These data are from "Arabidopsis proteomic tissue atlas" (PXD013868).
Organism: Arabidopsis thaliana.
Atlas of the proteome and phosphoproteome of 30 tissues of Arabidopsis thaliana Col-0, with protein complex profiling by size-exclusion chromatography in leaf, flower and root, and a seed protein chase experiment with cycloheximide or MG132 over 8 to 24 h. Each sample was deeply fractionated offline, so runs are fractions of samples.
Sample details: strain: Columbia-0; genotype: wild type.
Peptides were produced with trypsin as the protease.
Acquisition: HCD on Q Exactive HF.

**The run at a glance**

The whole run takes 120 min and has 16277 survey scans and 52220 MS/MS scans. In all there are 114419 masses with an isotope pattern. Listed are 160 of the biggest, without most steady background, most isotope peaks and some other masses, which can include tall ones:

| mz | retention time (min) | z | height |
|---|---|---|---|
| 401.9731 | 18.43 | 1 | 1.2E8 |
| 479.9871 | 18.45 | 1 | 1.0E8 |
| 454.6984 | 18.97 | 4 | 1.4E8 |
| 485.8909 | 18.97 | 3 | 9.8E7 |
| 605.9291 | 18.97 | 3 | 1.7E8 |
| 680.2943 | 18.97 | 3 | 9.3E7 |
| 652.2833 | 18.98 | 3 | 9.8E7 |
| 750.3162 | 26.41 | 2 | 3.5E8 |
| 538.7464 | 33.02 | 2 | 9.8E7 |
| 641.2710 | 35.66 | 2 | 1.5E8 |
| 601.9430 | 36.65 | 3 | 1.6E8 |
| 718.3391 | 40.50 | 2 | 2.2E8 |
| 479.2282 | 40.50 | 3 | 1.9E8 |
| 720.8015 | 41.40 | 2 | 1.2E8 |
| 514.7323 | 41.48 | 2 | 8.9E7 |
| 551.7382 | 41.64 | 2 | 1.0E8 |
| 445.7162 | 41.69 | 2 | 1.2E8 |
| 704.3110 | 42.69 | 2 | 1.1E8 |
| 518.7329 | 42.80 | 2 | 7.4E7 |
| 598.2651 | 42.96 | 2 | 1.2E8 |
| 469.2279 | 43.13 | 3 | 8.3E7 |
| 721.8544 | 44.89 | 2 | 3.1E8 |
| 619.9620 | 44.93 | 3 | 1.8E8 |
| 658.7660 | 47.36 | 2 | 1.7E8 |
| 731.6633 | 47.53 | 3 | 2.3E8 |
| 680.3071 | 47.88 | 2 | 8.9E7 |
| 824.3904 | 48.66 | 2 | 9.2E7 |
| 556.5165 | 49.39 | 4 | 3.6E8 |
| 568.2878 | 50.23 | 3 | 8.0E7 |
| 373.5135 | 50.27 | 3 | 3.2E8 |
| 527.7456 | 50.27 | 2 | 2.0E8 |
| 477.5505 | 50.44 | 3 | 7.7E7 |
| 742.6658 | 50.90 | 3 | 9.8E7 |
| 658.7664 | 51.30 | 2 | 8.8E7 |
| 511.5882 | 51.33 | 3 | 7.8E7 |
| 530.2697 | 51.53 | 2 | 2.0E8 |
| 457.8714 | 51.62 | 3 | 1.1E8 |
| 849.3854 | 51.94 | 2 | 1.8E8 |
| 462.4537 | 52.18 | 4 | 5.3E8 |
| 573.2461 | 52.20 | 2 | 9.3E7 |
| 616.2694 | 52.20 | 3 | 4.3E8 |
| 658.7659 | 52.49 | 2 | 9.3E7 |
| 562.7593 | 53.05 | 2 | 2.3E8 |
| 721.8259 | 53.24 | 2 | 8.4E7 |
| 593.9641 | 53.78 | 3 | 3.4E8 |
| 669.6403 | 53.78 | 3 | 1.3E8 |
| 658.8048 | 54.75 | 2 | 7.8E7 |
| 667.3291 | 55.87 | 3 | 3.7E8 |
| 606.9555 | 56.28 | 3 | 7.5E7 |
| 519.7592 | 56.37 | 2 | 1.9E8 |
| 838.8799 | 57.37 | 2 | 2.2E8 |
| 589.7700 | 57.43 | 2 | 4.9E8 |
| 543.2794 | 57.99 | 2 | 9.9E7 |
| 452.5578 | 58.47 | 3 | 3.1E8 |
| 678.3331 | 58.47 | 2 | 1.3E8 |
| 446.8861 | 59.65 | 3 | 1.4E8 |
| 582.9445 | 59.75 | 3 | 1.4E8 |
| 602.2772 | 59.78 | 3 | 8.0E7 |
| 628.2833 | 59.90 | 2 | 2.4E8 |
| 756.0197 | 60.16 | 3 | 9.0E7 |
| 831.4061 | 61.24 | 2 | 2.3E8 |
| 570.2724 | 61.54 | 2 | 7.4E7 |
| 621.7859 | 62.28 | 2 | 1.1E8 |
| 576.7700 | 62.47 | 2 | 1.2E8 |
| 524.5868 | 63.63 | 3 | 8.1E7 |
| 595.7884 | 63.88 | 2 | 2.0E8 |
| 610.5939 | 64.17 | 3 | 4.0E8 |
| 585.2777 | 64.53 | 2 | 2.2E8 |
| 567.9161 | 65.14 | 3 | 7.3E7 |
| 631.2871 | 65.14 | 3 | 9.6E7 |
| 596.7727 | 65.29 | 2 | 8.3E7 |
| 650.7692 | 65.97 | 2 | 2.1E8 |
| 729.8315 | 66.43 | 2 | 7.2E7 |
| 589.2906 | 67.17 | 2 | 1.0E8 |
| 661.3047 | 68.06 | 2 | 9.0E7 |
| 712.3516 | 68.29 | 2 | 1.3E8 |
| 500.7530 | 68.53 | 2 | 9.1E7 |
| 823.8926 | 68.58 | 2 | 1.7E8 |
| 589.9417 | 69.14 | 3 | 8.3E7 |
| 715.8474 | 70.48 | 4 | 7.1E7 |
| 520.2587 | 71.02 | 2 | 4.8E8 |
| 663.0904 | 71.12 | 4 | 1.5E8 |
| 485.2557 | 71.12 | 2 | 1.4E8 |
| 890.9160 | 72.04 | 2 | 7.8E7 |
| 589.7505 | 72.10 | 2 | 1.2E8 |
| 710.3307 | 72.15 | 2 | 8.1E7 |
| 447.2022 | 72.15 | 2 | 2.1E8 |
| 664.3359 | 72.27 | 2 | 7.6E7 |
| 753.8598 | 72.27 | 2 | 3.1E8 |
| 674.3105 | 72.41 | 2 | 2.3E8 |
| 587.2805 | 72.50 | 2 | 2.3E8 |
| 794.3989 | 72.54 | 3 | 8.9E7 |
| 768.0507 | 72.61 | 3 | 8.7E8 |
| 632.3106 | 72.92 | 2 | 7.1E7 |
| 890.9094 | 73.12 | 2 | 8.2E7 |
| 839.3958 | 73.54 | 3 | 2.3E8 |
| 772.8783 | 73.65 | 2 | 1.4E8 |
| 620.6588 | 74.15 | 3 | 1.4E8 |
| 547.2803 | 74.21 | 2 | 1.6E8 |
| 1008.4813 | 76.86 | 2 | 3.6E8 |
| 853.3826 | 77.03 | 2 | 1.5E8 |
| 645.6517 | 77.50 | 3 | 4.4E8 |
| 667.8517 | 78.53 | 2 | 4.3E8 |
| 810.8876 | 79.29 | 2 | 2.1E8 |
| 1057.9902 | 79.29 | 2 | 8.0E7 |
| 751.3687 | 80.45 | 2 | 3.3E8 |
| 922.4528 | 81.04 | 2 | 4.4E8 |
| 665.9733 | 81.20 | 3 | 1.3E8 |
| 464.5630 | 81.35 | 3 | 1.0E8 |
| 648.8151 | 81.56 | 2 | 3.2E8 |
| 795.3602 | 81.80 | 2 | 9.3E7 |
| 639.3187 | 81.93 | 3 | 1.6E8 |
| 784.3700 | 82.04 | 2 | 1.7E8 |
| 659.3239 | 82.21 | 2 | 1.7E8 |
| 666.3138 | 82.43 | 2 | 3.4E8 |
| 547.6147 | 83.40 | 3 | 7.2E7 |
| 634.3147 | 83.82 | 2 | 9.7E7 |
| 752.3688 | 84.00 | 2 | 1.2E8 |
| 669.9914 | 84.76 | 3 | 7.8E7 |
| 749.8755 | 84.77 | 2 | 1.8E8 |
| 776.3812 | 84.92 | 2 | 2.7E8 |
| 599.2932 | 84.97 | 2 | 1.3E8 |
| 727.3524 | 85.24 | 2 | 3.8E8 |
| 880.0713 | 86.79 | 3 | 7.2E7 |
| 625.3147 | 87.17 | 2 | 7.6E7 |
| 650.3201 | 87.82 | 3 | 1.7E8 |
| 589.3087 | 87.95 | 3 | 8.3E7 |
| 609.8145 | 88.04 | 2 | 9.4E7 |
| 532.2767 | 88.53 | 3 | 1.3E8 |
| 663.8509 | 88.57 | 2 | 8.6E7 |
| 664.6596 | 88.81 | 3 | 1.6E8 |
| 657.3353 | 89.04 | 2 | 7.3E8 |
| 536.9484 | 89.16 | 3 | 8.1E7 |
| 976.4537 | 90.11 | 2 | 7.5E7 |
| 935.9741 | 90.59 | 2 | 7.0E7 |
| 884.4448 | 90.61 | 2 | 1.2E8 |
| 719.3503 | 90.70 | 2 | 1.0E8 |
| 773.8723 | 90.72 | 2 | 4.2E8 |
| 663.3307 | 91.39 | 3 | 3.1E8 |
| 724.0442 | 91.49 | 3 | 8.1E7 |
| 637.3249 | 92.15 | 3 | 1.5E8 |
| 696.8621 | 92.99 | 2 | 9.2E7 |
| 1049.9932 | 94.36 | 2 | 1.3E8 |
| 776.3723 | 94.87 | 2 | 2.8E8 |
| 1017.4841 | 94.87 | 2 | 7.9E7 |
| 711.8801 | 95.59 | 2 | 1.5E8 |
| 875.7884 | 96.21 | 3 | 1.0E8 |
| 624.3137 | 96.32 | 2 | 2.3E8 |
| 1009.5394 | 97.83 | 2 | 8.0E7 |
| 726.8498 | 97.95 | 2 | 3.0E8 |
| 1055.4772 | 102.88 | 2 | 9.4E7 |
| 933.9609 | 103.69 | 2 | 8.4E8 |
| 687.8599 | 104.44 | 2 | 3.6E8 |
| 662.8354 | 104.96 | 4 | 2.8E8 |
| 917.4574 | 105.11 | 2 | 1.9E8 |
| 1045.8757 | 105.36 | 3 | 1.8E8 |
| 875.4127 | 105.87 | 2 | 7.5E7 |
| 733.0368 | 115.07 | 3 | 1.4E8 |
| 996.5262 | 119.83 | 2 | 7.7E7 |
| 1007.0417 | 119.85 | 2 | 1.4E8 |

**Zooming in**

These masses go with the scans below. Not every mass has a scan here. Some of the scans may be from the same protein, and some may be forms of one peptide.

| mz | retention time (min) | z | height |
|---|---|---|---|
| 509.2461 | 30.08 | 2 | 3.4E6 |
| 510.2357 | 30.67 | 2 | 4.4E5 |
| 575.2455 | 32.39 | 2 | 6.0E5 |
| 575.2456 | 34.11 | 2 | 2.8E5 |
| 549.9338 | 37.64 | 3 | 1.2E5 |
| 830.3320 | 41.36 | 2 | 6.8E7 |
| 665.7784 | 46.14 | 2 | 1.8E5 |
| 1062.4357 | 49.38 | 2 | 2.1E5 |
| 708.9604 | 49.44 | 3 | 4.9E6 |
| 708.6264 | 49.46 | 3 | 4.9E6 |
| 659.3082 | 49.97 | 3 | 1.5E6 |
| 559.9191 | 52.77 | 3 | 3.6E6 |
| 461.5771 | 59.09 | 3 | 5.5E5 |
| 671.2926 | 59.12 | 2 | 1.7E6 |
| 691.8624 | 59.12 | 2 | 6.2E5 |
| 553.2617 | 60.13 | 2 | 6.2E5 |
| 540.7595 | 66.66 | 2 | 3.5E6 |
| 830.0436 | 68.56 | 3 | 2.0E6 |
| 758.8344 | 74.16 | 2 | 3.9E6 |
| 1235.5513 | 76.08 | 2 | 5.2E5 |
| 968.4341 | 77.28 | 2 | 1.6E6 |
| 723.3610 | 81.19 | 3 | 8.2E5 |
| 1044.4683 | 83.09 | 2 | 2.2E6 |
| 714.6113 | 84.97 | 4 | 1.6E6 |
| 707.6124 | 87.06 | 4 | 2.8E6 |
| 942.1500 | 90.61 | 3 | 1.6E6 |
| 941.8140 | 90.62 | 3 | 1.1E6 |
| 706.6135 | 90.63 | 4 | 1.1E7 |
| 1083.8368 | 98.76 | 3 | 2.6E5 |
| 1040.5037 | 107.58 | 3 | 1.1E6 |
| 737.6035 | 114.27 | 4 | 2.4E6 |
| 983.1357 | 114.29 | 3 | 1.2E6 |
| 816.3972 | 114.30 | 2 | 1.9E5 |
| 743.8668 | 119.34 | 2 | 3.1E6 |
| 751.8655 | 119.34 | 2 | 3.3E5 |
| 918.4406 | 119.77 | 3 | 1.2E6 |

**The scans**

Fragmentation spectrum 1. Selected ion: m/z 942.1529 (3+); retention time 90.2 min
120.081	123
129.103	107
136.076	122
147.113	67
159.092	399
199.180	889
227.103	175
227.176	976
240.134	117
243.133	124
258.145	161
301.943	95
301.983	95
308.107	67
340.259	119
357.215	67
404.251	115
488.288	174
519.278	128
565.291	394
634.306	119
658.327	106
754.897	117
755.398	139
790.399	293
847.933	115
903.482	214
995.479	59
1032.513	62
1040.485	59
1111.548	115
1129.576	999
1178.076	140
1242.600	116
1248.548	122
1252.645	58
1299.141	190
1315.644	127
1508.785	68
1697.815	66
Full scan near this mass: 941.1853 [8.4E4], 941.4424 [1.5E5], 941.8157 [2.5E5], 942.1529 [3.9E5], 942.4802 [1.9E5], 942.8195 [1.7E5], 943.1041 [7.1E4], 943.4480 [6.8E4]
Peptide matches:
1) ILLENGQSHLFQQWPELGVDDKEK selected as M+1 [99%]
From: UDP-sugar pyrophosphorylase (USP, Q9C5I1)
What each peak is:
y10 1129.576
b2 227.176
a2 199.180
imm. W 159.092
y10^2 565.291
y7 790.399
y8 903.482
y22^2 1299.141
internal PE 227.103
y2-H2O 258.145
y20^2 1178.076
b13^2 isotope 755.398
y4 519.278
y11 1315.644
internal LE 243.133
imm. F 120.081
y5 634.306
b3 340.259
b13^2 754.897
y21^2 1242.600
y3 404.251
y10-H2O 1111.548
b14^2 847.933
y1-H2O 129.103
y11^2 658.327
b13 1508.785
y1 147.113
y9 1032.513

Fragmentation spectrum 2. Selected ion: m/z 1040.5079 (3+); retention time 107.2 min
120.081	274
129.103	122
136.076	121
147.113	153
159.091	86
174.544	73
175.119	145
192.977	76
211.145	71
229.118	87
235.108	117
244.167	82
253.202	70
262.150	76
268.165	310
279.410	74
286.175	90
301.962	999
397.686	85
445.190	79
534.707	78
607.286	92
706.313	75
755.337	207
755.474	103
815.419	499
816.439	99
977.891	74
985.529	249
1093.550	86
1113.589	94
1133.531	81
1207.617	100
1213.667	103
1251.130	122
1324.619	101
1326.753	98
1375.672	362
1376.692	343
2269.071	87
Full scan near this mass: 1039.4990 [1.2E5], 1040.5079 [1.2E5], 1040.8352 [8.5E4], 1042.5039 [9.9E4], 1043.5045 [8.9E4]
Peptide matches: no confident match

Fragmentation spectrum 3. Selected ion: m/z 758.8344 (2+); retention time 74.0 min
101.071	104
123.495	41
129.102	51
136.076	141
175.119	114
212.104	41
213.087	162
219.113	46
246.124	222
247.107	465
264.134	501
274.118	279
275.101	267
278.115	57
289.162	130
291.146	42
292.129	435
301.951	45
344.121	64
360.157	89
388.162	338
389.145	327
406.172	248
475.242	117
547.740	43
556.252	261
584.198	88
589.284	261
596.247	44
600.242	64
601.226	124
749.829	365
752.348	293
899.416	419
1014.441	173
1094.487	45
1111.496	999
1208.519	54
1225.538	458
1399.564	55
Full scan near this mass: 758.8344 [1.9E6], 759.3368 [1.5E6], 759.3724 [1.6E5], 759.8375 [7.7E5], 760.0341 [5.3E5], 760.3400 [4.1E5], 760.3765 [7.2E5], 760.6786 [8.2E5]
Peptide matches:
1) QYNPDFYNWNR [99%]
From: Pectin acetylesterase 8 (PAE8, Q6DBP4)
What each peak is:
y8 1111.496
a2 264.134
y9 1225.538
b2 292.129
y6 899.416
precursor-H2O^2 749.829
b3-H2O 388.162
b3-NH3 389.145
y5 752.348
b2-H2O 274.118
b2-NH3 275.101
y4 589.284
y8^2 556.252
b3 406.172
y7 1014.441
internal PD 213.087
imm. Y 136.076
y2 289.162
b5-NH3 601.226
y3 475.242
y1 175.119
a1 101.071
internal PDF 360.157
b5-H2O 600.242
internal YN 278.115
y9-NH3 1208.519
y8-NH3^2 547.740
internal NP 212.104

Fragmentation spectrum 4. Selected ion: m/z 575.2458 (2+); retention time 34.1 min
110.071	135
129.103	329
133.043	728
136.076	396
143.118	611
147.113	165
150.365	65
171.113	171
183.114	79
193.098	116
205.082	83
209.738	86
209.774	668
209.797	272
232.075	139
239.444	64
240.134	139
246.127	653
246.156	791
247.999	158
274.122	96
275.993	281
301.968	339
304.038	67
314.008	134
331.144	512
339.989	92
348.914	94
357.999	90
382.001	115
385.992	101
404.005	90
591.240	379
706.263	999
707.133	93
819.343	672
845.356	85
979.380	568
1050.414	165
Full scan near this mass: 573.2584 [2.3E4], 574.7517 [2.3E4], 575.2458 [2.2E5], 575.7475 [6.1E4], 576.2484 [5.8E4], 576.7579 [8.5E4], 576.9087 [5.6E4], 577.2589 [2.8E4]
Peptide matches:
1) VAC[Carbamidomethyl]LDDN[Deamidated]DAR [95%]
From: UDP-sugar pyrophosphorylase (USP, Q9C5I1)
What each peak is:
y6 706.263
y2 246.156
imm. C(cam) 133.043
y7 819.343
internal C[Carbamidomethyl]L-CO 246.127
a2 143.118
y8 979.380
b3 331.144
y5 591.240
b2 171.113
y9 1050.414
internal AC[Carbamidomethyl] 232.075
internal C[Carbamidomethyl]L 274.122

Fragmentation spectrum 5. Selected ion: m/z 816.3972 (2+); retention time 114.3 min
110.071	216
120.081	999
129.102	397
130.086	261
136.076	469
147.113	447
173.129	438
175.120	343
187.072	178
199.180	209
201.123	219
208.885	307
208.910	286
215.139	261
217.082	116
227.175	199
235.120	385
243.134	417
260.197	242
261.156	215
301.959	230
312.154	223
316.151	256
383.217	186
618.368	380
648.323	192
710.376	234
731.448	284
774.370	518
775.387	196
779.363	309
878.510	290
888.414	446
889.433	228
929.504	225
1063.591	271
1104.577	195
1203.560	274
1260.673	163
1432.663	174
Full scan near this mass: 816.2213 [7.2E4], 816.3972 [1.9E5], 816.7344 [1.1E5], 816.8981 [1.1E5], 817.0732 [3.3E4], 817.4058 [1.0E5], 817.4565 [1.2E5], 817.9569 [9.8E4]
Peptide matches:
1) IESVDSLNPFM[Oxidation]HAR [90%]
From: Ketol-acid reductoisomerase, chloroplastic (At3g58610, Q05758)
What each peak is:
imm. F 120.081
y6 774.370
y7 888.414
b2 243.134
y1 175.120
y10 1203.560
a2 215.139
internal ESV 316.151
y6-CH4SO 710.376
b3-H2O 312.154
imm. H 110.071
y3 383.217

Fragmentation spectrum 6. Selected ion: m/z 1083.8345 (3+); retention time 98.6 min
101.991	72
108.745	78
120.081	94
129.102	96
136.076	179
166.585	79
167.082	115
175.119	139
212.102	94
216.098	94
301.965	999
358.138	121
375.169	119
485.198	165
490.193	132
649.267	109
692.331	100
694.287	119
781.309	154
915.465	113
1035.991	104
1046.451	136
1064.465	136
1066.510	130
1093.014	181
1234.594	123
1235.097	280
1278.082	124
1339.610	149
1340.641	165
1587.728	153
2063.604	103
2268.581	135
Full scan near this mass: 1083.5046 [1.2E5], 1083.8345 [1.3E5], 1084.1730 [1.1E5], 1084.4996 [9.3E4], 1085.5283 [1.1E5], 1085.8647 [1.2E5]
Peptide matches:
1) NPYDGFSPSVPSGENLTFGTDNFIEMEKR selected as M+1 [90%]
From: UDP-sugar pyrophosphorylase (USP, Q9C5I1)
What each peak is:
y22^2 isotope 1235.097
y19^2 1093.014
imm. Y 136.076
internal PSGEN 485.198
b7 781.309
y13 1587.728
y11 1339.610
y1 175.119
b10-H2O 1046.451
b10 1064.465
b4 490.193
y23^2 1278.082
y22^2 1234.594
b3-NH3 358.138
b6 694.287
b3 375.169
y18-NH3^2 1035.991
y5 692.331
imm. F 120.081
b2 212.102

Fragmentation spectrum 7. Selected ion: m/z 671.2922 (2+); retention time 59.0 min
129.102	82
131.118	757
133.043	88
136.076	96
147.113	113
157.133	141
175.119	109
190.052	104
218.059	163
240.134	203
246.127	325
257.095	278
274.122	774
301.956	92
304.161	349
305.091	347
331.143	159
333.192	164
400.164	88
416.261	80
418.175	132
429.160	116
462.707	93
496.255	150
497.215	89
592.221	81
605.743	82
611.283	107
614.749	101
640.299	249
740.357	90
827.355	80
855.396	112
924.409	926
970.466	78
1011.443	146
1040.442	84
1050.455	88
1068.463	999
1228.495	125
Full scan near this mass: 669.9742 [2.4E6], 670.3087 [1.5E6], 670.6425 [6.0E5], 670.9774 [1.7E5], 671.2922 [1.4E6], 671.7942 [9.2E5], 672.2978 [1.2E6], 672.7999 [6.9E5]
Peptide matches:
1) LC[Carbamidomethyl]GSPSEDYWK [99%]
From: Probable serine/threonine-protein kinase At1g54610 (At1g54610, Q9ZVM9)
What each peak is:
y9 1068.463
y7 924.409
b2 274.122
internal C[Carbamidomethyl]GS 305.091
a2 246.127
y2 333.192
internal C[Carbamidomethyl]G 218.059
b3 331.143
y3 496.255
y8 1011.443
b4 418.175
y10 1228.495
internal PSED 429.160
y1 147.113
y4 611.283
y10^2 614.749
imm. Y 136.076
y7^2 462.707
b5-H2O 497.215
b4-H2O 400.164
imm. C(cam) 133.043
y9-H2O 1050.455
y10-H2O^2 605.743
y1-H2O 129.102
internal PSEDY 592.221
y6 827.355

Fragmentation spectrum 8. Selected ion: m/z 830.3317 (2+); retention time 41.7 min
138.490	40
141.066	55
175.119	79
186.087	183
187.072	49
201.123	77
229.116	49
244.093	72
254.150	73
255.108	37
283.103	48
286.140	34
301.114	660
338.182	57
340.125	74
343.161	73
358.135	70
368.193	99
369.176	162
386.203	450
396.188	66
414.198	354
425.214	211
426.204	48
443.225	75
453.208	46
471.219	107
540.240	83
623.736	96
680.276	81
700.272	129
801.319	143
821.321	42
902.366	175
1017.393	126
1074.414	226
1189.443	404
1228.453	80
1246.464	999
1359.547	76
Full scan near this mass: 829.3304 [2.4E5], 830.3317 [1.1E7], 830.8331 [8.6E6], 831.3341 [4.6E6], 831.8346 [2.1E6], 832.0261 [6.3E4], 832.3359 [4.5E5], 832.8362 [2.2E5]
Peptide matches: unknown

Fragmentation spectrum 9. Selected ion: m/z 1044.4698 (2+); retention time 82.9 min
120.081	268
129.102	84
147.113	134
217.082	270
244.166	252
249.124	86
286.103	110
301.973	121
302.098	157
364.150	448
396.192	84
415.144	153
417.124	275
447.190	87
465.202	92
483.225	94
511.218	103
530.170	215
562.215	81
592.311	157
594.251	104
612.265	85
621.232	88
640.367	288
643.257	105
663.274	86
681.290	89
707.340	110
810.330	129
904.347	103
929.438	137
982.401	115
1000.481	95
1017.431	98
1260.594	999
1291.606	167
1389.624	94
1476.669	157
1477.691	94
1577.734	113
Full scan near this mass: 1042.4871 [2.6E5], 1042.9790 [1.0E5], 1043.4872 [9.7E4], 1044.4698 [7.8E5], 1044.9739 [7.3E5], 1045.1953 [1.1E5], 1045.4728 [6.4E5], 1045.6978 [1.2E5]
Peptide matches:
1) SEFFTSEPYAC[Carbamidomethyl]EPADLPK [99%]
From: Probable serine/threonine-protein kinase At1g54610 (At1g54610, Q9ZVM9)
What each peak is:
y11 1260.594
b3 364.150
y6 640.367
b2 217.082
imm. F 120.081
y2 244.166
y13 1476.669
y8 929.438
y1 147.113
b7-H2O 810.330
b5-H2O 594.251
b4 511.218
y9 1000.481
a4 483.225
y12 1389.624
b6-H2O 681.290
internal PYAC[Carbamidomethyl]E 621.232
internal FT 249.124
b5 612.265
y1-H2O 129.102
internal FFT 396.192

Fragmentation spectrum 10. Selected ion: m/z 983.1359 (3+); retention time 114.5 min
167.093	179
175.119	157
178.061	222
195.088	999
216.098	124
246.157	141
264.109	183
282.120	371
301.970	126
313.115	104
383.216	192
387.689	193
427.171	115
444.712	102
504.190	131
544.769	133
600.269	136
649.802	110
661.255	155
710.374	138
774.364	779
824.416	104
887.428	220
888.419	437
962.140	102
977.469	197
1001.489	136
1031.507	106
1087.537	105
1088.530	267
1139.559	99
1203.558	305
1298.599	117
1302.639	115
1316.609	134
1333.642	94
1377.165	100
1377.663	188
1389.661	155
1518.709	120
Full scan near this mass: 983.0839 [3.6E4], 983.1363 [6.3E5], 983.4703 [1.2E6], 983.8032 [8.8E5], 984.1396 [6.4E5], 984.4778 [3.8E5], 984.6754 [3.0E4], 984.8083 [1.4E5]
Relative to scan 5, the neutral mass is about 1315.61 Da heavier. Recurring here: that scan's y1, y3, y6, y7 and y10.
Peptide matches:
1) GHSYSEIINESVIESVDSLNPFM[Oxidation]HAR [99%]
From: Ketol-acid reductoisomerase, chloroplastic (At3g58610, Q05758)
What each peak is:
b2 195.088
y6 774.364
y7 888.419
b3 282.120
y10 1203.558
y9 1088.530
b8 887.428
precursor-NH3^3 977.469
y6^2 387.689
y3 383.216
y24^2 isotope 1377.663
b3-H2O 264.109
a2 167.093
y1 175.119
y12 1389.661
b6 661.255
y2 246.157
y6-CH4SO 710.374
b11-H2O^2 600.269
b12 1316.609
y9^2 544.769
y13 1518.709
b12-H2O 1298.599
b4-H2O 427.171
y11 1302.639
b12-H2O^2 649.802
y7-CH4SO 824.416
y7^2 444.712
y24^2 1377.165
y10-CH4SO 1139.559
y23^2 1333.642

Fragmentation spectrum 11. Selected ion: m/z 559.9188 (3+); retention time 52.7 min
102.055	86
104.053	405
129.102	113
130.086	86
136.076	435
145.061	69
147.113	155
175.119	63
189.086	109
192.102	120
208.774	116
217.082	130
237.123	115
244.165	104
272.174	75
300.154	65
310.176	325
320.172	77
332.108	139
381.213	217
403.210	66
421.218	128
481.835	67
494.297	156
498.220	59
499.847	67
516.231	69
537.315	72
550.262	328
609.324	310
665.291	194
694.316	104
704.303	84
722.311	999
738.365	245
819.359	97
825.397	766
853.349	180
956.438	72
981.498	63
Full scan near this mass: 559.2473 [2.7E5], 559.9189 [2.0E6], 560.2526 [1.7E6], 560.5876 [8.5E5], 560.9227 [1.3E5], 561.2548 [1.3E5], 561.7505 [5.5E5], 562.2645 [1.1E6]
Peptide matches:
1) RYTEN[Deamidated]GMSEDLAYK [99%]
From: Ketol-acid reductoisomerase, chloroplastic (At3g58610, Q05758)
What each peak is:
b6 722.311
y7 825.397
imm. Y 136.076
imm. M 104.053
b4 550.262
y2 310.176
y5 609.324
y6 738.365
y3 381.213
b5 665.291
b7 853.349
y4 494.297
y1 147.113
internal SED 332.108
internal SE 217.082
b3 421.218
y1-H2O 129.102
internal SE-CO 189.086
a6 694.316
imm. E 102.055
y1-NH3 130.086
b6-H2O 704.303
b2 320.172
y8 956.438
b3-H2O 403.210
internal DLA 300.154

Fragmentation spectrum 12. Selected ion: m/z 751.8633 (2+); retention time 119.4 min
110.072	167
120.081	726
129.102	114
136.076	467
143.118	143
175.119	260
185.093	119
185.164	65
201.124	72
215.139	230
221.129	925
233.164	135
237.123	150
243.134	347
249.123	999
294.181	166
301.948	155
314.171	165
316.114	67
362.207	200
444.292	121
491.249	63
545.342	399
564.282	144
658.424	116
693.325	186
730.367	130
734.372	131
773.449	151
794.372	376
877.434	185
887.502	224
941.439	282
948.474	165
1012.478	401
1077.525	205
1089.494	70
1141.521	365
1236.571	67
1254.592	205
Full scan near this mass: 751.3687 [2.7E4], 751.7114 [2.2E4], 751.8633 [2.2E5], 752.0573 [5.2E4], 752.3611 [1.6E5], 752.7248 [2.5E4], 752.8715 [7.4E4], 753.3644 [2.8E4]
Peptide matches:
1) TFIEAFTEIM[Oxidation]ER [99%]
From: AIG2-like protein B (AIG2LB, Q9FIX1)
What each peak is:
b2 249.123
a2 221.129
imm. F 120.081
y8 1012.478
y6 794.372
y9 1141.521
internal IE 243.134
y7 941.439
y1 175.119
internal IE-CO 215.139
y9-CH4SO 1077.525
b3 362.207
y5 693.325
y8-CH4SO 948.474
internal IEA 314.171
y4 564.282
b4 491.249
Another precursor seems to contribute: EMIVVHPDADFLNDITGVLR (3+), giving y4 444.292, y5 545.342, y6 658.424, y7 773.449, b11 1254.592

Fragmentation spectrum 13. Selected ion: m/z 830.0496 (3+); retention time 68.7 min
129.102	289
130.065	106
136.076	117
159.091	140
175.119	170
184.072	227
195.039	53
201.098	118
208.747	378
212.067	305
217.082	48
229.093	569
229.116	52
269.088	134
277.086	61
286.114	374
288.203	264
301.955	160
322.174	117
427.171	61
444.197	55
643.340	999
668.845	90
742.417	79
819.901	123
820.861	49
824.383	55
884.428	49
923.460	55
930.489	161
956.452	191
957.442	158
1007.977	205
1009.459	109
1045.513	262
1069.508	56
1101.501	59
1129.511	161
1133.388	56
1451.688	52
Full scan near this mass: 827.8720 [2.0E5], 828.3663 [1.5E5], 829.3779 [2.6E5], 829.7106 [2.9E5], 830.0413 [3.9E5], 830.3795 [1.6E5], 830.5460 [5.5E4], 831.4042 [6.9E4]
Peptide matches:
1) NNGWTM[Oxidation]ESVDYKDTSVPEEIR selected as M+2 [99%]
From: UDP-sugar pyrophosphorylase (USP, Q9C5I1)
What each peak is:
y5 643.340
b2 229.093
b3 286.114
b2-NH3 212.067
y2 288.203
y9 1045.513
y1 175.119
y8 930.489
y19^2 1129.511
y16^2 957.442
imm. W 159.091
b3-NH3 269.088
a2 201.098
imm. Y 136.076
y5^2 322.174
y11^2 668.845
internal M[Oxidation]E 277.086
y12 1451.688
internal ES 217.082

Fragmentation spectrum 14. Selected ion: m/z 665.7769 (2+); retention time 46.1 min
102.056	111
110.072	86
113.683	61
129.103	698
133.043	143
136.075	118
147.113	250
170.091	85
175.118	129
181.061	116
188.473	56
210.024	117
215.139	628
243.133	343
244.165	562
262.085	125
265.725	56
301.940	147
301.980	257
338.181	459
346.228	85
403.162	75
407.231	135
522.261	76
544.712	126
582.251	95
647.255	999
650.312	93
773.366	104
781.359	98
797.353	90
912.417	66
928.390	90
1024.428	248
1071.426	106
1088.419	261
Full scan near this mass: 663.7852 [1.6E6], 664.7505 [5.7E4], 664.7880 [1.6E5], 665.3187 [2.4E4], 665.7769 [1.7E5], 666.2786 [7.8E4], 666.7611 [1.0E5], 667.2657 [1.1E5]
Peptide matches:
1) LEC[Carbamidomethyl]M[Oxidation]MQDYPK [60%]
2) LEC[Carbamidomethyl]MM[Oxidation]QDYPK [40%]
From: UDP-sugar pyrophosphorylase (USP, Q9C5I1)
What each peak is (top candidate):
y1-H2O 129.103
a2 215.139
y2 244.165
b2 243.133
y8 1088.419
y1 147.113
imm. C(cam) 133.043
y3 407.231
y8^2 544.712
imm. Y 136.075
imm. E 102.056
y6 781.359
y5 650.312
y7 928.390
y4 522.261
b3 403.162

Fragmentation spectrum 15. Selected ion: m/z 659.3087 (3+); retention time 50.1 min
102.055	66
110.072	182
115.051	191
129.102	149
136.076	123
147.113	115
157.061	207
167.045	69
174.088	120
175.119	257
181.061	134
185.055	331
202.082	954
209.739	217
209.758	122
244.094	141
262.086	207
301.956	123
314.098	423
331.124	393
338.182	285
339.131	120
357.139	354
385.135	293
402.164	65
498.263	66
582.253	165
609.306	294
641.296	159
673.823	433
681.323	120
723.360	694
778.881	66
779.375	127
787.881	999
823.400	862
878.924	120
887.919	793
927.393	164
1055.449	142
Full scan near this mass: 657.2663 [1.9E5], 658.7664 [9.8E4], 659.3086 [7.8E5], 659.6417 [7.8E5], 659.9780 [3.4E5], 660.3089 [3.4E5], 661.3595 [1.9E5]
Peptide matches:
1) SNEAEVESLREEYHQR [90%]
From: Golgin candidate 5 (GC5, Q0WVL7)
What each peak is:
y12^2 787.881
b2 202.082
y13^2 823.400
y14^2 887.919
y11^2 723.360
y10^2 673.823
b3-NH3 314.098
b3 331.124
b2-NH3 185.055
y9^2 609.306
b4-NH3 385.135
y1 175.119
imm. H 110.072
internal NE 244.094
y12-NH3^2 779.375
imm. Y 136.076
a2 174.088
y12-H2O^2 778.881
imm. E 102.055
b4 402.164

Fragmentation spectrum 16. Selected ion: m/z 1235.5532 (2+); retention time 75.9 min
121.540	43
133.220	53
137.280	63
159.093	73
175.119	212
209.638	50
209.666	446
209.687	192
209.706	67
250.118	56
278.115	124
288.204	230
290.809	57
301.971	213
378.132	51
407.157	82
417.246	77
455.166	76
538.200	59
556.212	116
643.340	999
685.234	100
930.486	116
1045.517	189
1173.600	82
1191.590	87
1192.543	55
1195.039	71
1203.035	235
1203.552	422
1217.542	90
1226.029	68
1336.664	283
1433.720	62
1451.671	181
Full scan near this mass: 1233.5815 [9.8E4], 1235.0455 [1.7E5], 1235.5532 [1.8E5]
Peptide matches:
1) NNGWTMESVDYKDTSVPEEIR [90%]
From: UDP-sugar pyrophosphorylase (USP, Q9C5I1)
What each peak is:
y5 643.340
y11 1336.664
y2 288.204
y1 175.119
y9 1045.517
y8 930.486
b5-NH3 556.212
y10 1173.600
y3 417.246
b4-NH3 455.166
imm. W 159.093

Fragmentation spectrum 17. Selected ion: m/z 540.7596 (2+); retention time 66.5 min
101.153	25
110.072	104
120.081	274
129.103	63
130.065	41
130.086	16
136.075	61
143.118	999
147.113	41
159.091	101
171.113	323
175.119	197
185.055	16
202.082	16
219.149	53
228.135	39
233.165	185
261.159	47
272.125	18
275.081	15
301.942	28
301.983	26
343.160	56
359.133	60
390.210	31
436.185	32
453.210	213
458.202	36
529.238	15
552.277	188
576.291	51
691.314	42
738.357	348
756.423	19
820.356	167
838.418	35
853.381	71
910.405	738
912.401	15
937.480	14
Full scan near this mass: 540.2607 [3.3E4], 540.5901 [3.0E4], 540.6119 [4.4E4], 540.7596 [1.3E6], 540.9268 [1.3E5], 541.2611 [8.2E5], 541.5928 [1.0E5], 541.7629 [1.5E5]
Peptide matches:
1) AVGDWVYDR [99%]
From: Pectin acetylesterase 8 (PAE8, Q6DBP4)
What each peak is:
a2 143.118
y7 910.405
y5 738.357
b2 171.113
y3 453.210
y1 175.119
y4 552.277
imm. W 159.091
y6 853.381
imm. Y 136.075
internal GDW 359.133
b4 343.160
b3 228.135
internal VGDW 458.202
y3-NH3 436.185
internal VGD 272.125
b5 529.238
Another precursor seems to contribute: FIEDWGSAR (2+), giving b2 261.159, y4 390.210, y5 576.291, y6 691.314, y7 820.356

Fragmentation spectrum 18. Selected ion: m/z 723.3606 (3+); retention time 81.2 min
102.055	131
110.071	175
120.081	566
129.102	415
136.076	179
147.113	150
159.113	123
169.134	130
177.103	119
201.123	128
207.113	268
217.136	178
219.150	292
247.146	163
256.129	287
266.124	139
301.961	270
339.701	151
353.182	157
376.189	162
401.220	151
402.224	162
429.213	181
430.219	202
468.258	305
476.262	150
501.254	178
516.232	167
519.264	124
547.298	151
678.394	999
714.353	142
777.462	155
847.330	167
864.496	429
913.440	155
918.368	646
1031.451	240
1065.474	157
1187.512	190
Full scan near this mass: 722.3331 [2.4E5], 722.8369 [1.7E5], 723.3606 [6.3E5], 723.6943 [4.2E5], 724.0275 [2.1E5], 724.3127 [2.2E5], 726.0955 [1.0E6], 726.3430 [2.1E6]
Peptide matches:
1) KTEDDEEALSSVSVPIHQAL [90%]
From: Putative tRNA pseudouridine synthase (At2g30320, O22928)
What each peak is:
y6 678.394
b8 918.368
y8 864.496
y4 468.258
b9 1031.451
b11-H2O 1187.512
imm. H 110.071
b7 847.330
b9^2 516.232
y7 777.462
internal PIHQA 547.298
y6^2 339.701
internal PIHQ 476.262
imm. E 102.055

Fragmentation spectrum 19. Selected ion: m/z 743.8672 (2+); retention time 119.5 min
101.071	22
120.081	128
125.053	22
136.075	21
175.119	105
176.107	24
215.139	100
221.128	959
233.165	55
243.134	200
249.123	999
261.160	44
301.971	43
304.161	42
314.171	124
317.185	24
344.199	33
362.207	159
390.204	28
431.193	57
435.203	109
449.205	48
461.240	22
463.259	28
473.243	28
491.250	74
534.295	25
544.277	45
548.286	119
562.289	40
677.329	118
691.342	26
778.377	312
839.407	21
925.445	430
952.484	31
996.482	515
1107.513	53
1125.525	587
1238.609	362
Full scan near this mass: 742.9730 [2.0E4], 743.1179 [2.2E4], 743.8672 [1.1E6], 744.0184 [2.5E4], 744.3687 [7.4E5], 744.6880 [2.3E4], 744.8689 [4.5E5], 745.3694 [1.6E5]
Relative to scan 12, the neutral mass is about 15.99 Da lighter. Recurring here: scan 12's b2, b3, b4 and y1. Moved by the same mass: that scan's y4 to 548.286, y5 to 677.329, y6 to 778.377, y7 to 925.445, y8 to 996.482.
Peptide matches:
1) TFIEAFTEIMER [99%]
From: AIG2-like protein B (AIG2LB, Q9FIX1)
What each peak is:
b2 249.123
a2 221.128
y9 1125.525
y8 996.482
y7 925.445
y10 1238.609
y6 778.377
internal IE 243.134
b3 362.207
imm. F 120.081
internal IEA 314.171
y4 548.286
y5 677.329
y3 435.203
y1 175.119
internal IE-CO 215.139
b4 491.250
internal FI-CO 233.165
y9-H2O 1107.513
internal EAFT 449.205
b5-H2O 544.277
internal FI 261.160
y2 304.161
b5 562.289
b3-H2O 344.199
internal FIE 390.204
b4-H2O 473.243
a4 463.259
b6-H2O 691.342
a5 534.295
internal FIEA 461.240

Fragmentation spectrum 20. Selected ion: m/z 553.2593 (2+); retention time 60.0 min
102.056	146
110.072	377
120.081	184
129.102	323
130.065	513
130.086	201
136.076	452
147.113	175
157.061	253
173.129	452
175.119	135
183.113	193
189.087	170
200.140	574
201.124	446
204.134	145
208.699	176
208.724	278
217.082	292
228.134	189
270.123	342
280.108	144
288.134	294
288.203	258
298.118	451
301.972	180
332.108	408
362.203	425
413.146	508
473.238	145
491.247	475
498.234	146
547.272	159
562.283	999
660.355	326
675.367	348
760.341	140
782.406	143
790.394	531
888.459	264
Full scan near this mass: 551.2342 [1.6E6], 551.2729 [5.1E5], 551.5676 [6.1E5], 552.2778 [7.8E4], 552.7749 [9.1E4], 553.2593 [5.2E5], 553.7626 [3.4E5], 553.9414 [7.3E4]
Peptide matches:
1) EWDLAEGTGK [99%]
From: At2g04305/T23O15.7 (At2g04305, Q8RY06)
What each peak is:
y6 562.283
y8 790.394
b3-H2O 413.146
y5 491.247
b2-H2O 298.118
y4 362.203
y7 675.367
y1-H2O 129.102
a2 288.134
y1-NH3 130.086
y1 147.113
a1 102.056
y2 204.134
y5-H2O 473.238

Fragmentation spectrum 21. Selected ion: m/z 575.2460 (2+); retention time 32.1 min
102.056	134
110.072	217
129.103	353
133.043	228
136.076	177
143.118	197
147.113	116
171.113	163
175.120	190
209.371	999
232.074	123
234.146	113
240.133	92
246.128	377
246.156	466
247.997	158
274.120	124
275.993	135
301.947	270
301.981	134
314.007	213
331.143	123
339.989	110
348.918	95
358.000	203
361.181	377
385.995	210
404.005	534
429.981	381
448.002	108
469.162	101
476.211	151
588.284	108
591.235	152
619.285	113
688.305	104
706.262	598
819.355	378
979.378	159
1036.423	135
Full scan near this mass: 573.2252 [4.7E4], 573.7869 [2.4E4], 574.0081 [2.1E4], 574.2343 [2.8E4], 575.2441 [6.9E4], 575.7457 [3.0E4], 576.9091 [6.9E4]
Same precursor as scan 4, but 2 min earlier. Recurring here: scan 4's b2, b3, y2, y5, y6, y7 and y8.
Peptide matches:
1) VAC[Carbamidomethyl]LDDN[Deamidated]DAR [99%]
From: UDP-sugar pyrophosphorylase (USP, Q9C5I1)
What each peak is:
y6 706.262
y2 246.156
y7 819.355
y3 361.181
imm. C(cam) 133.043
a2 143.118
y1 175.120
b2 171.113
y8 979.378
y5 591.235
y4 476.211
b3 331.143

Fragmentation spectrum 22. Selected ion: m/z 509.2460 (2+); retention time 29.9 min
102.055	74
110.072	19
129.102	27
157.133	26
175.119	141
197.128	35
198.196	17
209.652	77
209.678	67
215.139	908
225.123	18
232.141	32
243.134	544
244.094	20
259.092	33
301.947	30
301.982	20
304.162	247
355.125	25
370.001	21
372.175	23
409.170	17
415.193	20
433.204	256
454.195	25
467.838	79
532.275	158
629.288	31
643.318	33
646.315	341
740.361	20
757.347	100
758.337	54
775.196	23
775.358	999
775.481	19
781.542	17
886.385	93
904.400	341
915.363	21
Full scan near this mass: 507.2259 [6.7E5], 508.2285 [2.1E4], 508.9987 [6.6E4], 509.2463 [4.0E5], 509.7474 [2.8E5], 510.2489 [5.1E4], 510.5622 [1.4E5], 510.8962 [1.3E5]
Peptide matches:
1) LEENVEER [99%]
From: Probable protein phosphatase 2C 5 (At1g09160, O80492)
What each peak is:
y6 775.358
a2 215.139
b2 243.134
y7 904.400
y5 646.315
y3 433.204
y2 304.162
y4 532.275
y1 175.119
y6-H2O 757.347
y7-H2O 886.385
imm. E 102.055
y6-NH3 758.337
internal EE 259.092
y5-NH3 629.288
b3 372.175
internal EN 244.094
y3-H2O 415.193
b2-H2O 225.123

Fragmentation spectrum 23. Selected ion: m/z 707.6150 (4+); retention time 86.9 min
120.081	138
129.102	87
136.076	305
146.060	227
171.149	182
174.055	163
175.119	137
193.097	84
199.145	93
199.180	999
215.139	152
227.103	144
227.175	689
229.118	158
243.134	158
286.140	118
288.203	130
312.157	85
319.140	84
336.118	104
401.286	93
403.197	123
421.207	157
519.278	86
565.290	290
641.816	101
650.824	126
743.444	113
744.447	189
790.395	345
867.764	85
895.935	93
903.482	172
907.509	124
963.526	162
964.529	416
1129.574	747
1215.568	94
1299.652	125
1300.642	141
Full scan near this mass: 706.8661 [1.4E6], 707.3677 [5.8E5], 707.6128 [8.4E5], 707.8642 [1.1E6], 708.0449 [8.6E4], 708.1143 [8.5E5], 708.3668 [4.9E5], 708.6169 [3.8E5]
Peptide matches:
1) ILLENGQSHLFQQW[Trp->Kynurenin]PELGVDDKEK [30%]
From: UDP-sugar pyrophosphorylase (USP, Q9C5I1), if the peptide is right
What each peak is:
a2 199.180
y10 1129.574
b2 227.175
y7 790.395
y10^2 565.290
y8 903.482
internal LE 243.134
internal LE-CO 215.139
internal PE 227.103
imm. F 120.081
y1-H2O 129.102
y4 519.278
y22^3 867.764
internal QW[Trp->Kynurenin] 319.140

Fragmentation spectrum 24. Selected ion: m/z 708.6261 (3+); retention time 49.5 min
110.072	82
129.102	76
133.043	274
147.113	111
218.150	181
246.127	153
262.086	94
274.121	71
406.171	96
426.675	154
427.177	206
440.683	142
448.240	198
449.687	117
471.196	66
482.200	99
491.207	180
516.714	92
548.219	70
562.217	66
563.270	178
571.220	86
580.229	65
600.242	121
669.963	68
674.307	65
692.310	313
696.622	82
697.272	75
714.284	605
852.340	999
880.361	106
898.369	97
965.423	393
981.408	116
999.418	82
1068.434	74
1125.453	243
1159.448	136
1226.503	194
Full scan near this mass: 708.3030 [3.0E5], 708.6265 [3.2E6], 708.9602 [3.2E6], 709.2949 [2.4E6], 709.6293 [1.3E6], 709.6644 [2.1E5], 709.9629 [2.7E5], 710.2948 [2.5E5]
Peptide matches:
1) GEFHENPSTC[Carbamidomethyl]IC[Carbamidomethyl]EDTEAK [99%]
From: O-fucosyltransferase 16 (OFUT16, Q949U4)
What each peak is:
y7 852.340
b6 714.284
y8 965.423
y6 692.310
imm. C(cam) 133.043
y9 1125.453
y4 448.240
y10 1226.503
y2 218.150
b9-H2O^2 491.207
y5 563.270
y7^2 426.675
internal C[Carbamidomethyl]I-CO 246.127
b8-H2O^2 440.683
b10 1159.448
b5 600.242
b8^2 449.687
b9-H2O 981.408
y1 147.113
b8-H2O 880.361
b8 898.369
b7^2 406.171
internal TC[Carbamidomethyl] 262.086
b10-H2O^2 571.220
b9 999.418
imm. H 110.072
y1-H2O 129.102
internal C[Carbamidomethyl]I 274.121
b4 471.196
b10^2 580.229

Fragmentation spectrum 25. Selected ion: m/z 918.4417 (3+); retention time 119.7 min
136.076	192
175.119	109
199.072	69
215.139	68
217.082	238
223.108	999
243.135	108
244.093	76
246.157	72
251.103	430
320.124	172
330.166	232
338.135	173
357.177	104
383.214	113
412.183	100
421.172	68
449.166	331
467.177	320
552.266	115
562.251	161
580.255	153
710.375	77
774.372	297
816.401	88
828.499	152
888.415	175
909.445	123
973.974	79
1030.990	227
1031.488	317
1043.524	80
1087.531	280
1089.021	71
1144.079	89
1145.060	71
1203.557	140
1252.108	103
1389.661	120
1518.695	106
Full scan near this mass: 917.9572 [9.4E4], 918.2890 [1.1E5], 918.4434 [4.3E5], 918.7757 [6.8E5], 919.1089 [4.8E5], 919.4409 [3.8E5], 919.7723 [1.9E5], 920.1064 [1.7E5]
Relative to scan 10, the neutral mass is about 194.08 Da lighter. The peaks in common include scan 10's y1, y2, y3, y6, y7, y10, y12 and y13. Shifted by that mass: that scan's b6 to 467.177 (b4 here).
Peptide matches:
1) SYSEIINESVIESVDSLNPFM[Oxidation]HAR [98%]
From: Ketol-acid reductoisomerase, chloroplastic (At3g58610, Q05758)
What each peak is:
a2 223.108
b2 251.103
b4-H2O 449.166
b4 467.177
y18^2 isotope 1031.488
y6 774.372
y19^2 1087.531
internal SE 217.082
internal SEI 330.166
y18^2 1030.990
imm. Y 136.076
y7 888.415
b3 338.135
b3-H2O 320.124
b5-H2O 562.251
b5 580.255
y10 1203.557
y16^2 909.445
y12 1389.661
a5 552.266
y3 383.214
y1 175.119
internal EI 243.135
y13 1518.695
internal INE 357.177
y22^2 1252.108
y20^2 1144.079
y14^2 816.401
y17^2 973.974
y6-CH4SO 710.375
internal NE 244.093
y2 246.157
internal SE-H2O 199.072
internal EI-CO 215.139

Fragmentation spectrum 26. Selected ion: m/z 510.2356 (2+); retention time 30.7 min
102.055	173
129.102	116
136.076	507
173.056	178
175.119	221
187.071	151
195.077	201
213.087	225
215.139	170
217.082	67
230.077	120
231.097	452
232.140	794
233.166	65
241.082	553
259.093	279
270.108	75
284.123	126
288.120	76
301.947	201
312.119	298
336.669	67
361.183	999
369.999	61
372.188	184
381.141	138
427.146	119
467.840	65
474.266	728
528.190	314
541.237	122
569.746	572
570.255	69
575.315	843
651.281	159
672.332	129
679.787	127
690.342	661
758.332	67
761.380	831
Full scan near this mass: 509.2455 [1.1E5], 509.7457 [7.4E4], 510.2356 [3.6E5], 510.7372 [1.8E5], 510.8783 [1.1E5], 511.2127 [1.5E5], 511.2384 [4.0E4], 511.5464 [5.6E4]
Peptide matches:
1) EEADTLEGR [99%]
From: Golgin candidate 5 (GC5, Q0WVL7)
What each peak is:
y3 361.183
y5 575.315
y7 761.380
y2 232.140
y4 474.266
y6 690.342
b2-H2O 241.082
a2 231.097
b5-H2O 528.190
b3-H2O 312.119
b2 259.093
y1 175.119
y7-H2O^2 372.188
a1 102.055
internal TL 215.139
internal AD 187.071
y6-H2O 672.332
b4-H2O 427.146
internal ADT 288.120
internal ADT-H2O 270.108
internal DT 217.082
y6-H2O^2 336.669

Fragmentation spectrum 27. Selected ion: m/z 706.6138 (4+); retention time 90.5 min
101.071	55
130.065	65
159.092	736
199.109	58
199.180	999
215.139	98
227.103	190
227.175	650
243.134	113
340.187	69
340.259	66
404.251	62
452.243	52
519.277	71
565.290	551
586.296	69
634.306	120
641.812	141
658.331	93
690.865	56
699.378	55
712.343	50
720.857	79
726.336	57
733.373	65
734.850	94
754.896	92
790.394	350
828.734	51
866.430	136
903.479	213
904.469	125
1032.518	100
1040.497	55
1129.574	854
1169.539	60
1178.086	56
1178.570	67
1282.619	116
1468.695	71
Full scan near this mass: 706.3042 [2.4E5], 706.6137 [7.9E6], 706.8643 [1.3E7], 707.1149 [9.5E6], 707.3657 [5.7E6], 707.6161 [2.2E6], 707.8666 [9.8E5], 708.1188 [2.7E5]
Peptide matches:
1) ILLENGQSHLFQQWPELGVDDKEK [99%]
From: UDP-sugar pyrophosphorylase (USP, Q9C5I1)
What each peak is:
a2 199.180
y10 1129.574
imm. W 159.092
b2 227.175
y10^2 565.290
y7 790.394
y8 903.479
internal PE 227.103
y22^3 866.430
y5 634.306
internal LE 243.134
y9 1032.518
internal LE-CO 215.139
y11^2 658.331
b13^2 754.896
y4 519.277
internal PEL 340.187
b3 340.259
y6 733.373
y3 404.251
internal PE-CO 199.109
b12^2 690.865
imm. Q 101.071
y8^2 452.243
y21^3 828.734

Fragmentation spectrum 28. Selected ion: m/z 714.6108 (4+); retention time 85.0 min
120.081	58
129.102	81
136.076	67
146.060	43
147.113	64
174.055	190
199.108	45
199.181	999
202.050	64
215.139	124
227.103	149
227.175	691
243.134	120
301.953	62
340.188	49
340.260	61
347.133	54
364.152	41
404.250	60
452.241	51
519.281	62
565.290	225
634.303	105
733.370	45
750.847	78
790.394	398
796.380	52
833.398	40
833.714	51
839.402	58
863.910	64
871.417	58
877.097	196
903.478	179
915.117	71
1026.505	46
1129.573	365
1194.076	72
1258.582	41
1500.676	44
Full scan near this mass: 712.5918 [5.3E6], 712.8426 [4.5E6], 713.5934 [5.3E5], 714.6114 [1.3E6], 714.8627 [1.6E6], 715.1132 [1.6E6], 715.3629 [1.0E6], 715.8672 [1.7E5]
Peptide matches:
1) ILLENGQSHLFQQW[Dioxidation]PELGVDDKEK [35%]
From: UDP-sugar pyrophosphorylase (USP, Q9C5I1), if the peptide is right
What each peak is:
a2 199.181
b2 227.175
y7 790.394
y10 1129.573
y10^2 565.290
y22^3 877.097
y8 903.478
internal PE 227.103
internal LE-CO 215.139
internal LE 243.134
y5 634.303
y1-H2O 129.102
y20^2 1194.076
y1 147.113
y4 519.281
b3 340.260
y3 404.250
imm. F 120.081
y21^3 839.402
internal QW[Dioxidation] 347.133
y20^3 796.380
y8^2 452.241
internal PEL 340.188
internal PE-CO 199.108
y6 733.370
y21^2 1258.582

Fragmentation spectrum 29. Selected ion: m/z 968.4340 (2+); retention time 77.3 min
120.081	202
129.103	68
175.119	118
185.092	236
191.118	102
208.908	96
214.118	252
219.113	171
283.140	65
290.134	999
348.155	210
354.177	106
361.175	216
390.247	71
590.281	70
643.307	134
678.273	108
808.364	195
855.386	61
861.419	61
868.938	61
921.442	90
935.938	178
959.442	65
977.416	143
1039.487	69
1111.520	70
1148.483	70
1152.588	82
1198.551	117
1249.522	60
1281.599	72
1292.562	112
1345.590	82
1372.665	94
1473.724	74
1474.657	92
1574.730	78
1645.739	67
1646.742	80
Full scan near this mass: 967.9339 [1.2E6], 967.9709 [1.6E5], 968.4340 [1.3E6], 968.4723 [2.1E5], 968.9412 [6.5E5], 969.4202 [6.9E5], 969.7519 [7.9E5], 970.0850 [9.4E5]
Peptide matches:
1) DDFSNVLKEEDPANAPSS selected as M+1 [60%]
From: AIG2-like protein B (AIG2LB, Q9FIX1), if the peptide is right
What each peak is:
y3 290.134
y4 361.175
imm. F 120.081
y7 643.307
b11 1292.562
b6 678.273
internal PANA 354.177
b15 isotope 1646.742
b15 1645.739
internal PAN 283.140

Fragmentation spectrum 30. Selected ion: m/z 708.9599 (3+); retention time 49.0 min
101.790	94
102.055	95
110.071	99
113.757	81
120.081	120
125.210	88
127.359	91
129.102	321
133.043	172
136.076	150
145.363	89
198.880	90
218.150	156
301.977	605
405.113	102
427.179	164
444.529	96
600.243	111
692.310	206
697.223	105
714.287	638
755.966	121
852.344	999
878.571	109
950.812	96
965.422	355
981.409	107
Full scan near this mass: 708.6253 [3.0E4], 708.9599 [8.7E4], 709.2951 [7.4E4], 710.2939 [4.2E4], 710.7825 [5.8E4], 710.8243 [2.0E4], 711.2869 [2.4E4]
Peptide matches:
1) GEFHENPSTC[Carbamidomethyl]IC[Carbamidomethyl]EDTEAK selected as M+1 [90%]
From: O-fucosyltransferase 16 (OFUT16, Q949U4)
What each peak is:
y7 852.344
b6 714.287
y8 965.422
y1-H2O 129.102
y6 692.310
imm. C(cam) 133.043
y2 218.150
imm. F 120.081
b5 600.243
b9-H2O 981.409
imm. H 110.071
imm. E 102.055

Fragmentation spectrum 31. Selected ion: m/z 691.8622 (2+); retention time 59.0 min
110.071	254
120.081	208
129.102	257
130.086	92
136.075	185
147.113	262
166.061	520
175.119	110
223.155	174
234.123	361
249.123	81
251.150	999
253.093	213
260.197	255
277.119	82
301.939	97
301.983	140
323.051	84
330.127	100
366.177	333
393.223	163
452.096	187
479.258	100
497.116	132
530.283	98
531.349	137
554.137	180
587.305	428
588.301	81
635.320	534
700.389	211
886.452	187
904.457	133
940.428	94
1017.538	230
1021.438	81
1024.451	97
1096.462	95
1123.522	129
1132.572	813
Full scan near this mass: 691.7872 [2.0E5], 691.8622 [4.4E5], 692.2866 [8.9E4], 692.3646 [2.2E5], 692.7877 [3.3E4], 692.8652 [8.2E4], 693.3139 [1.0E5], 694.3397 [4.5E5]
Peptide matches:
1) IHDLEEDTAVLK [99%]
From: tRNA pseudouridine(55) synthase (Q9LMV4)
What each peak is:
b2 251.150
y10 1132.572
y11^2 635.320
b3 366.177
y1 147.113
y1-H2O 129.102
y2 260.197
imm. H 110.071
y9 1017.538
internal HD 253.093
y8-H2O 886.452
a2 223.155
y5 531.349
y8 904.457
b10 1123.522
b4 479.258
b9 1024.451
y1-NH3 130.086

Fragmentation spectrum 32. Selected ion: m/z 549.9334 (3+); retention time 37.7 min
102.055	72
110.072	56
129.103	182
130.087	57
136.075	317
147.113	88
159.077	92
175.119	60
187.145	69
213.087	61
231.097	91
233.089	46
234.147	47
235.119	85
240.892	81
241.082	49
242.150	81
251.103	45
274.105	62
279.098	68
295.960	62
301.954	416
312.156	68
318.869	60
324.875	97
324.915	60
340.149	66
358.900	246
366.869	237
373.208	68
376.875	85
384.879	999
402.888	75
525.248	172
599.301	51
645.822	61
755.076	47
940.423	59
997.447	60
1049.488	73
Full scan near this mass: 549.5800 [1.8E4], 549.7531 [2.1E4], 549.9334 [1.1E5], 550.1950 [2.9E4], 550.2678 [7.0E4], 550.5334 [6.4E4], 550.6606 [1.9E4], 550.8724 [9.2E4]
Peptide matches:
1) EEVLQPHESPEPEK [90%]
From: hypothetical protein (AXX17_At3g47720, A0A178V973)
What each peak is:
y1-H2O 129.103
b9^2 525.248
a2 231.097
y1 147.113
b9 1049.488
a1 102.055
y3 373.208
b3-H2O 340.149
y11^2 645.822
y1-NH3 130.087
imm. H 110.072
b5 599.301
b2-H2O 241.082

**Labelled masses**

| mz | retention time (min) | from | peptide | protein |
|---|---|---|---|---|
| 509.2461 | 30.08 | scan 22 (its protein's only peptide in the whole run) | LEENVEER | At1g09160 (rests on one peptide) |
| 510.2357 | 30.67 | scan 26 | EEADTLEGR | GC5 |
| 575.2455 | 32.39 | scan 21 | VAC[Carbamidomethyl]LDDN[Deamidated]DAR | USP |
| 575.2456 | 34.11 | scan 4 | VAC[Carbamidomethyl]LDDN[Deamidated]DAR | USP |
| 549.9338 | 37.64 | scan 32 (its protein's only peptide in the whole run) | EEVLQPHESPEPEK | hypothetical protein (A0A178V973) (rests on one peptide) |
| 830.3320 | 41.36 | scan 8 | no label | - |
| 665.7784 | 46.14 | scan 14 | LEC[Carbamidomethyl]M[Oxidation]MQDYPK (site uncertain) | USP |
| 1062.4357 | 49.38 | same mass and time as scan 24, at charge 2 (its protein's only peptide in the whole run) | GEFHENPSTC[Carbamidomethyl]IC[Carbamidomethyl]EDTEAK | OFUT16 (rests on one peptide) |
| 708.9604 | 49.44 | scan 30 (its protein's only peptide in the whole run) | GEFHENPSTC[Carbamidomethyl]IC[Carbamidomethyl]EDTEAK selected as M+1 | OFUT16 (rests on one peptide) |
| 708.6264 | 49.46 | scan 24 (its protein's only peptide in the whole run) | GEFHENPSTC[Carbamidomethyl]IC[Carbamidomethyl]EDTEAK | OFUT16 (rests on one peptide) |
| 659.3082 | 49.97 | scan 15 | SNEAEVESLREEYHQR | GC5 |
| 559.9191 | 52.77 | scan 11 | RYTEN[Deamidated]GMSEDLAYK | At3g58610 |
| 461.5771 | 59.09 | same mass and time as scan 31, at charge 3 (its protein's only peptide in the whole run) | IHDLEEDTAVLK | tRNA pseudouridine(55) synthase (Q9LMV4) (rests on one peptide) |
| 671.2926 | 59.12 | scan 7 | LC[Carbamidomethyl]GSPSEDYWK | At1g54610 |
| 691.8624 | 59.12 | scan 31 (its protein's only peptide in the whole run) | IHDLEEDTAVLK | tRNA pseudouridine(55) synthase (Q9LMV4) (rests on one peptide) |
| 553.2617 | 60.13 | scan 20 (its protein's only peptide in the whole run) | EWDLAEGTGK | At2g04305/T23O15.7 (Q8RY06) (rests on one peptide) |
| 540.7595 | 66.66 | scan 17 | AVGDWVYDR | PAE8 |
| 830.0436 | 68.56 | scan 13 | NNGWTM[Oxidation]ESVDYKDTSVPEEIR selected as M+2 | USP |
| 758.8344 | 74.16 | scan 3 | QYNPDFYNWNR | PAE8 |
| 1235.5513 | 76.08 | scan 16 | NNGWTMESVDYKDTSVPEEIR | USP |
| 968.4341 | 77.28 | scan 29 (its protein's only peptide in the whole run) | DDFSNVLKEEDPANAPSS selected as M+1 (uncertain) | AIG2LB, if the peptide is right (rests on one peptide) |
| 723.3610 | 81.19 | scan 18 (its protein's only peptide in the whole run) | KTEDDEEALSSVSVPIHQAL | At2g30320 (rests on one peptide) |
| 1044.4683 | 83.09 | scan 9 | SEFFTSEPYAC[Carbamidomethyl]EPADLPK | At1g54610 |
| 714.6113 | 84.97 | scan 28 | ILLENGQSHLFQQW[Dioxidation]PELGVDDKEK (only a guess) | USP, if the peptide is right |
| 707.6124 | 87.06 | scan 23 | ILLENGQSHLFQQW[Trp->Kynurenin]PELGVDDKEK (only a guess) | USP, if the peptide is right |
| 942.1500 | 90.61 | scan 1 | ILLENGQSHLFQQWPELGVDDKEK selected as M+1 | USP |
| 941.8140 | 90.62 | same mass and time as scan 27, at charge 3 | ILLENGQSHLFQQWPELGVDDKEK | USP |
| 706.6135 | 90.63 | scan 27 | ILLENGQSHLFQQWPELGVDDKEK | USP |
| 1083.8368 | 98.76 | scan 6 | NPYDGFSPSVPSGENLTFGTDNFIEMEKR selected as M+1 | USP |
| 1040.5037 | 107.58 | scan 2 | no label | - |
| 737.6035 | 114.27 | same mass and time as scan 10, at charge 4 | GHSYSEIINESVIESVDSLNPFM[Oxidation]HAR | At3g58610 |
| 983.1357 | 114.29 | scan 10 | GHSYSEIINESVIESVDSLNPFM[Oxidation]HAR | At3g58610 |
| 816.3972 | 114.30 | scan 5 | IESVDSLNPFM[Oxidation]HAR | At3g58610 |
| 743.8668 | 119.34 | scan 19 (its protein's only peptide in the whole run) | TFIEAFTEIMER | AIG2LB (rests on one peptide) |
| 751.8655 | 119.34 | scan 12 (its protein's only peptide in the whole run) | TFIEAFTEIM[Oxidation]ER | AIG2LB (rests on one peptide) |
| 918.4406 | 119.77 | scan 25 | SYSEIINESVIESVDSLNPFM[Oxidation]HAR | At3g58610 |

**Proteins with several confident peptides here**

- Scans 1, 4, 6, 13, 14, 16, 21 and 27: 5 peptides of UDP-sugar pyrophosphorylase (USP, Q9C5I1). These scans cover residues 33-56, 93-121, 227-236, 412-421 and 568-588 of its 614 residues. Scans 23 and 28 may belong here too.
- Scans 3 and 17: 2 peptides of Pectin acetylesterase 8 (PAE8, Q6DBP4). These scans cover residues 106-116 and 360-368 of its 397 residues.
- Scans 5, 10, 11 and 25: 4 peptides of Ketol-acid reductoisomerase, chloroplastic (At3g58610, Q05758). These scans cover residues 331-344 and 477-502 of its 591 residues.
- Scans 7 and 9: 2 peptides of Probable serine/threonine-protein kinase At1g54610 (At1g54610, Q9ZVM9). These scans cover residues 334-344 and 399-416 of its 572 residues.
- Scans 15 and 26: 2 peptides of Golgin candidate 5 (GC5, Q0WVL7). These scans cover residues 391-406 and 720-728 of its 956 residues.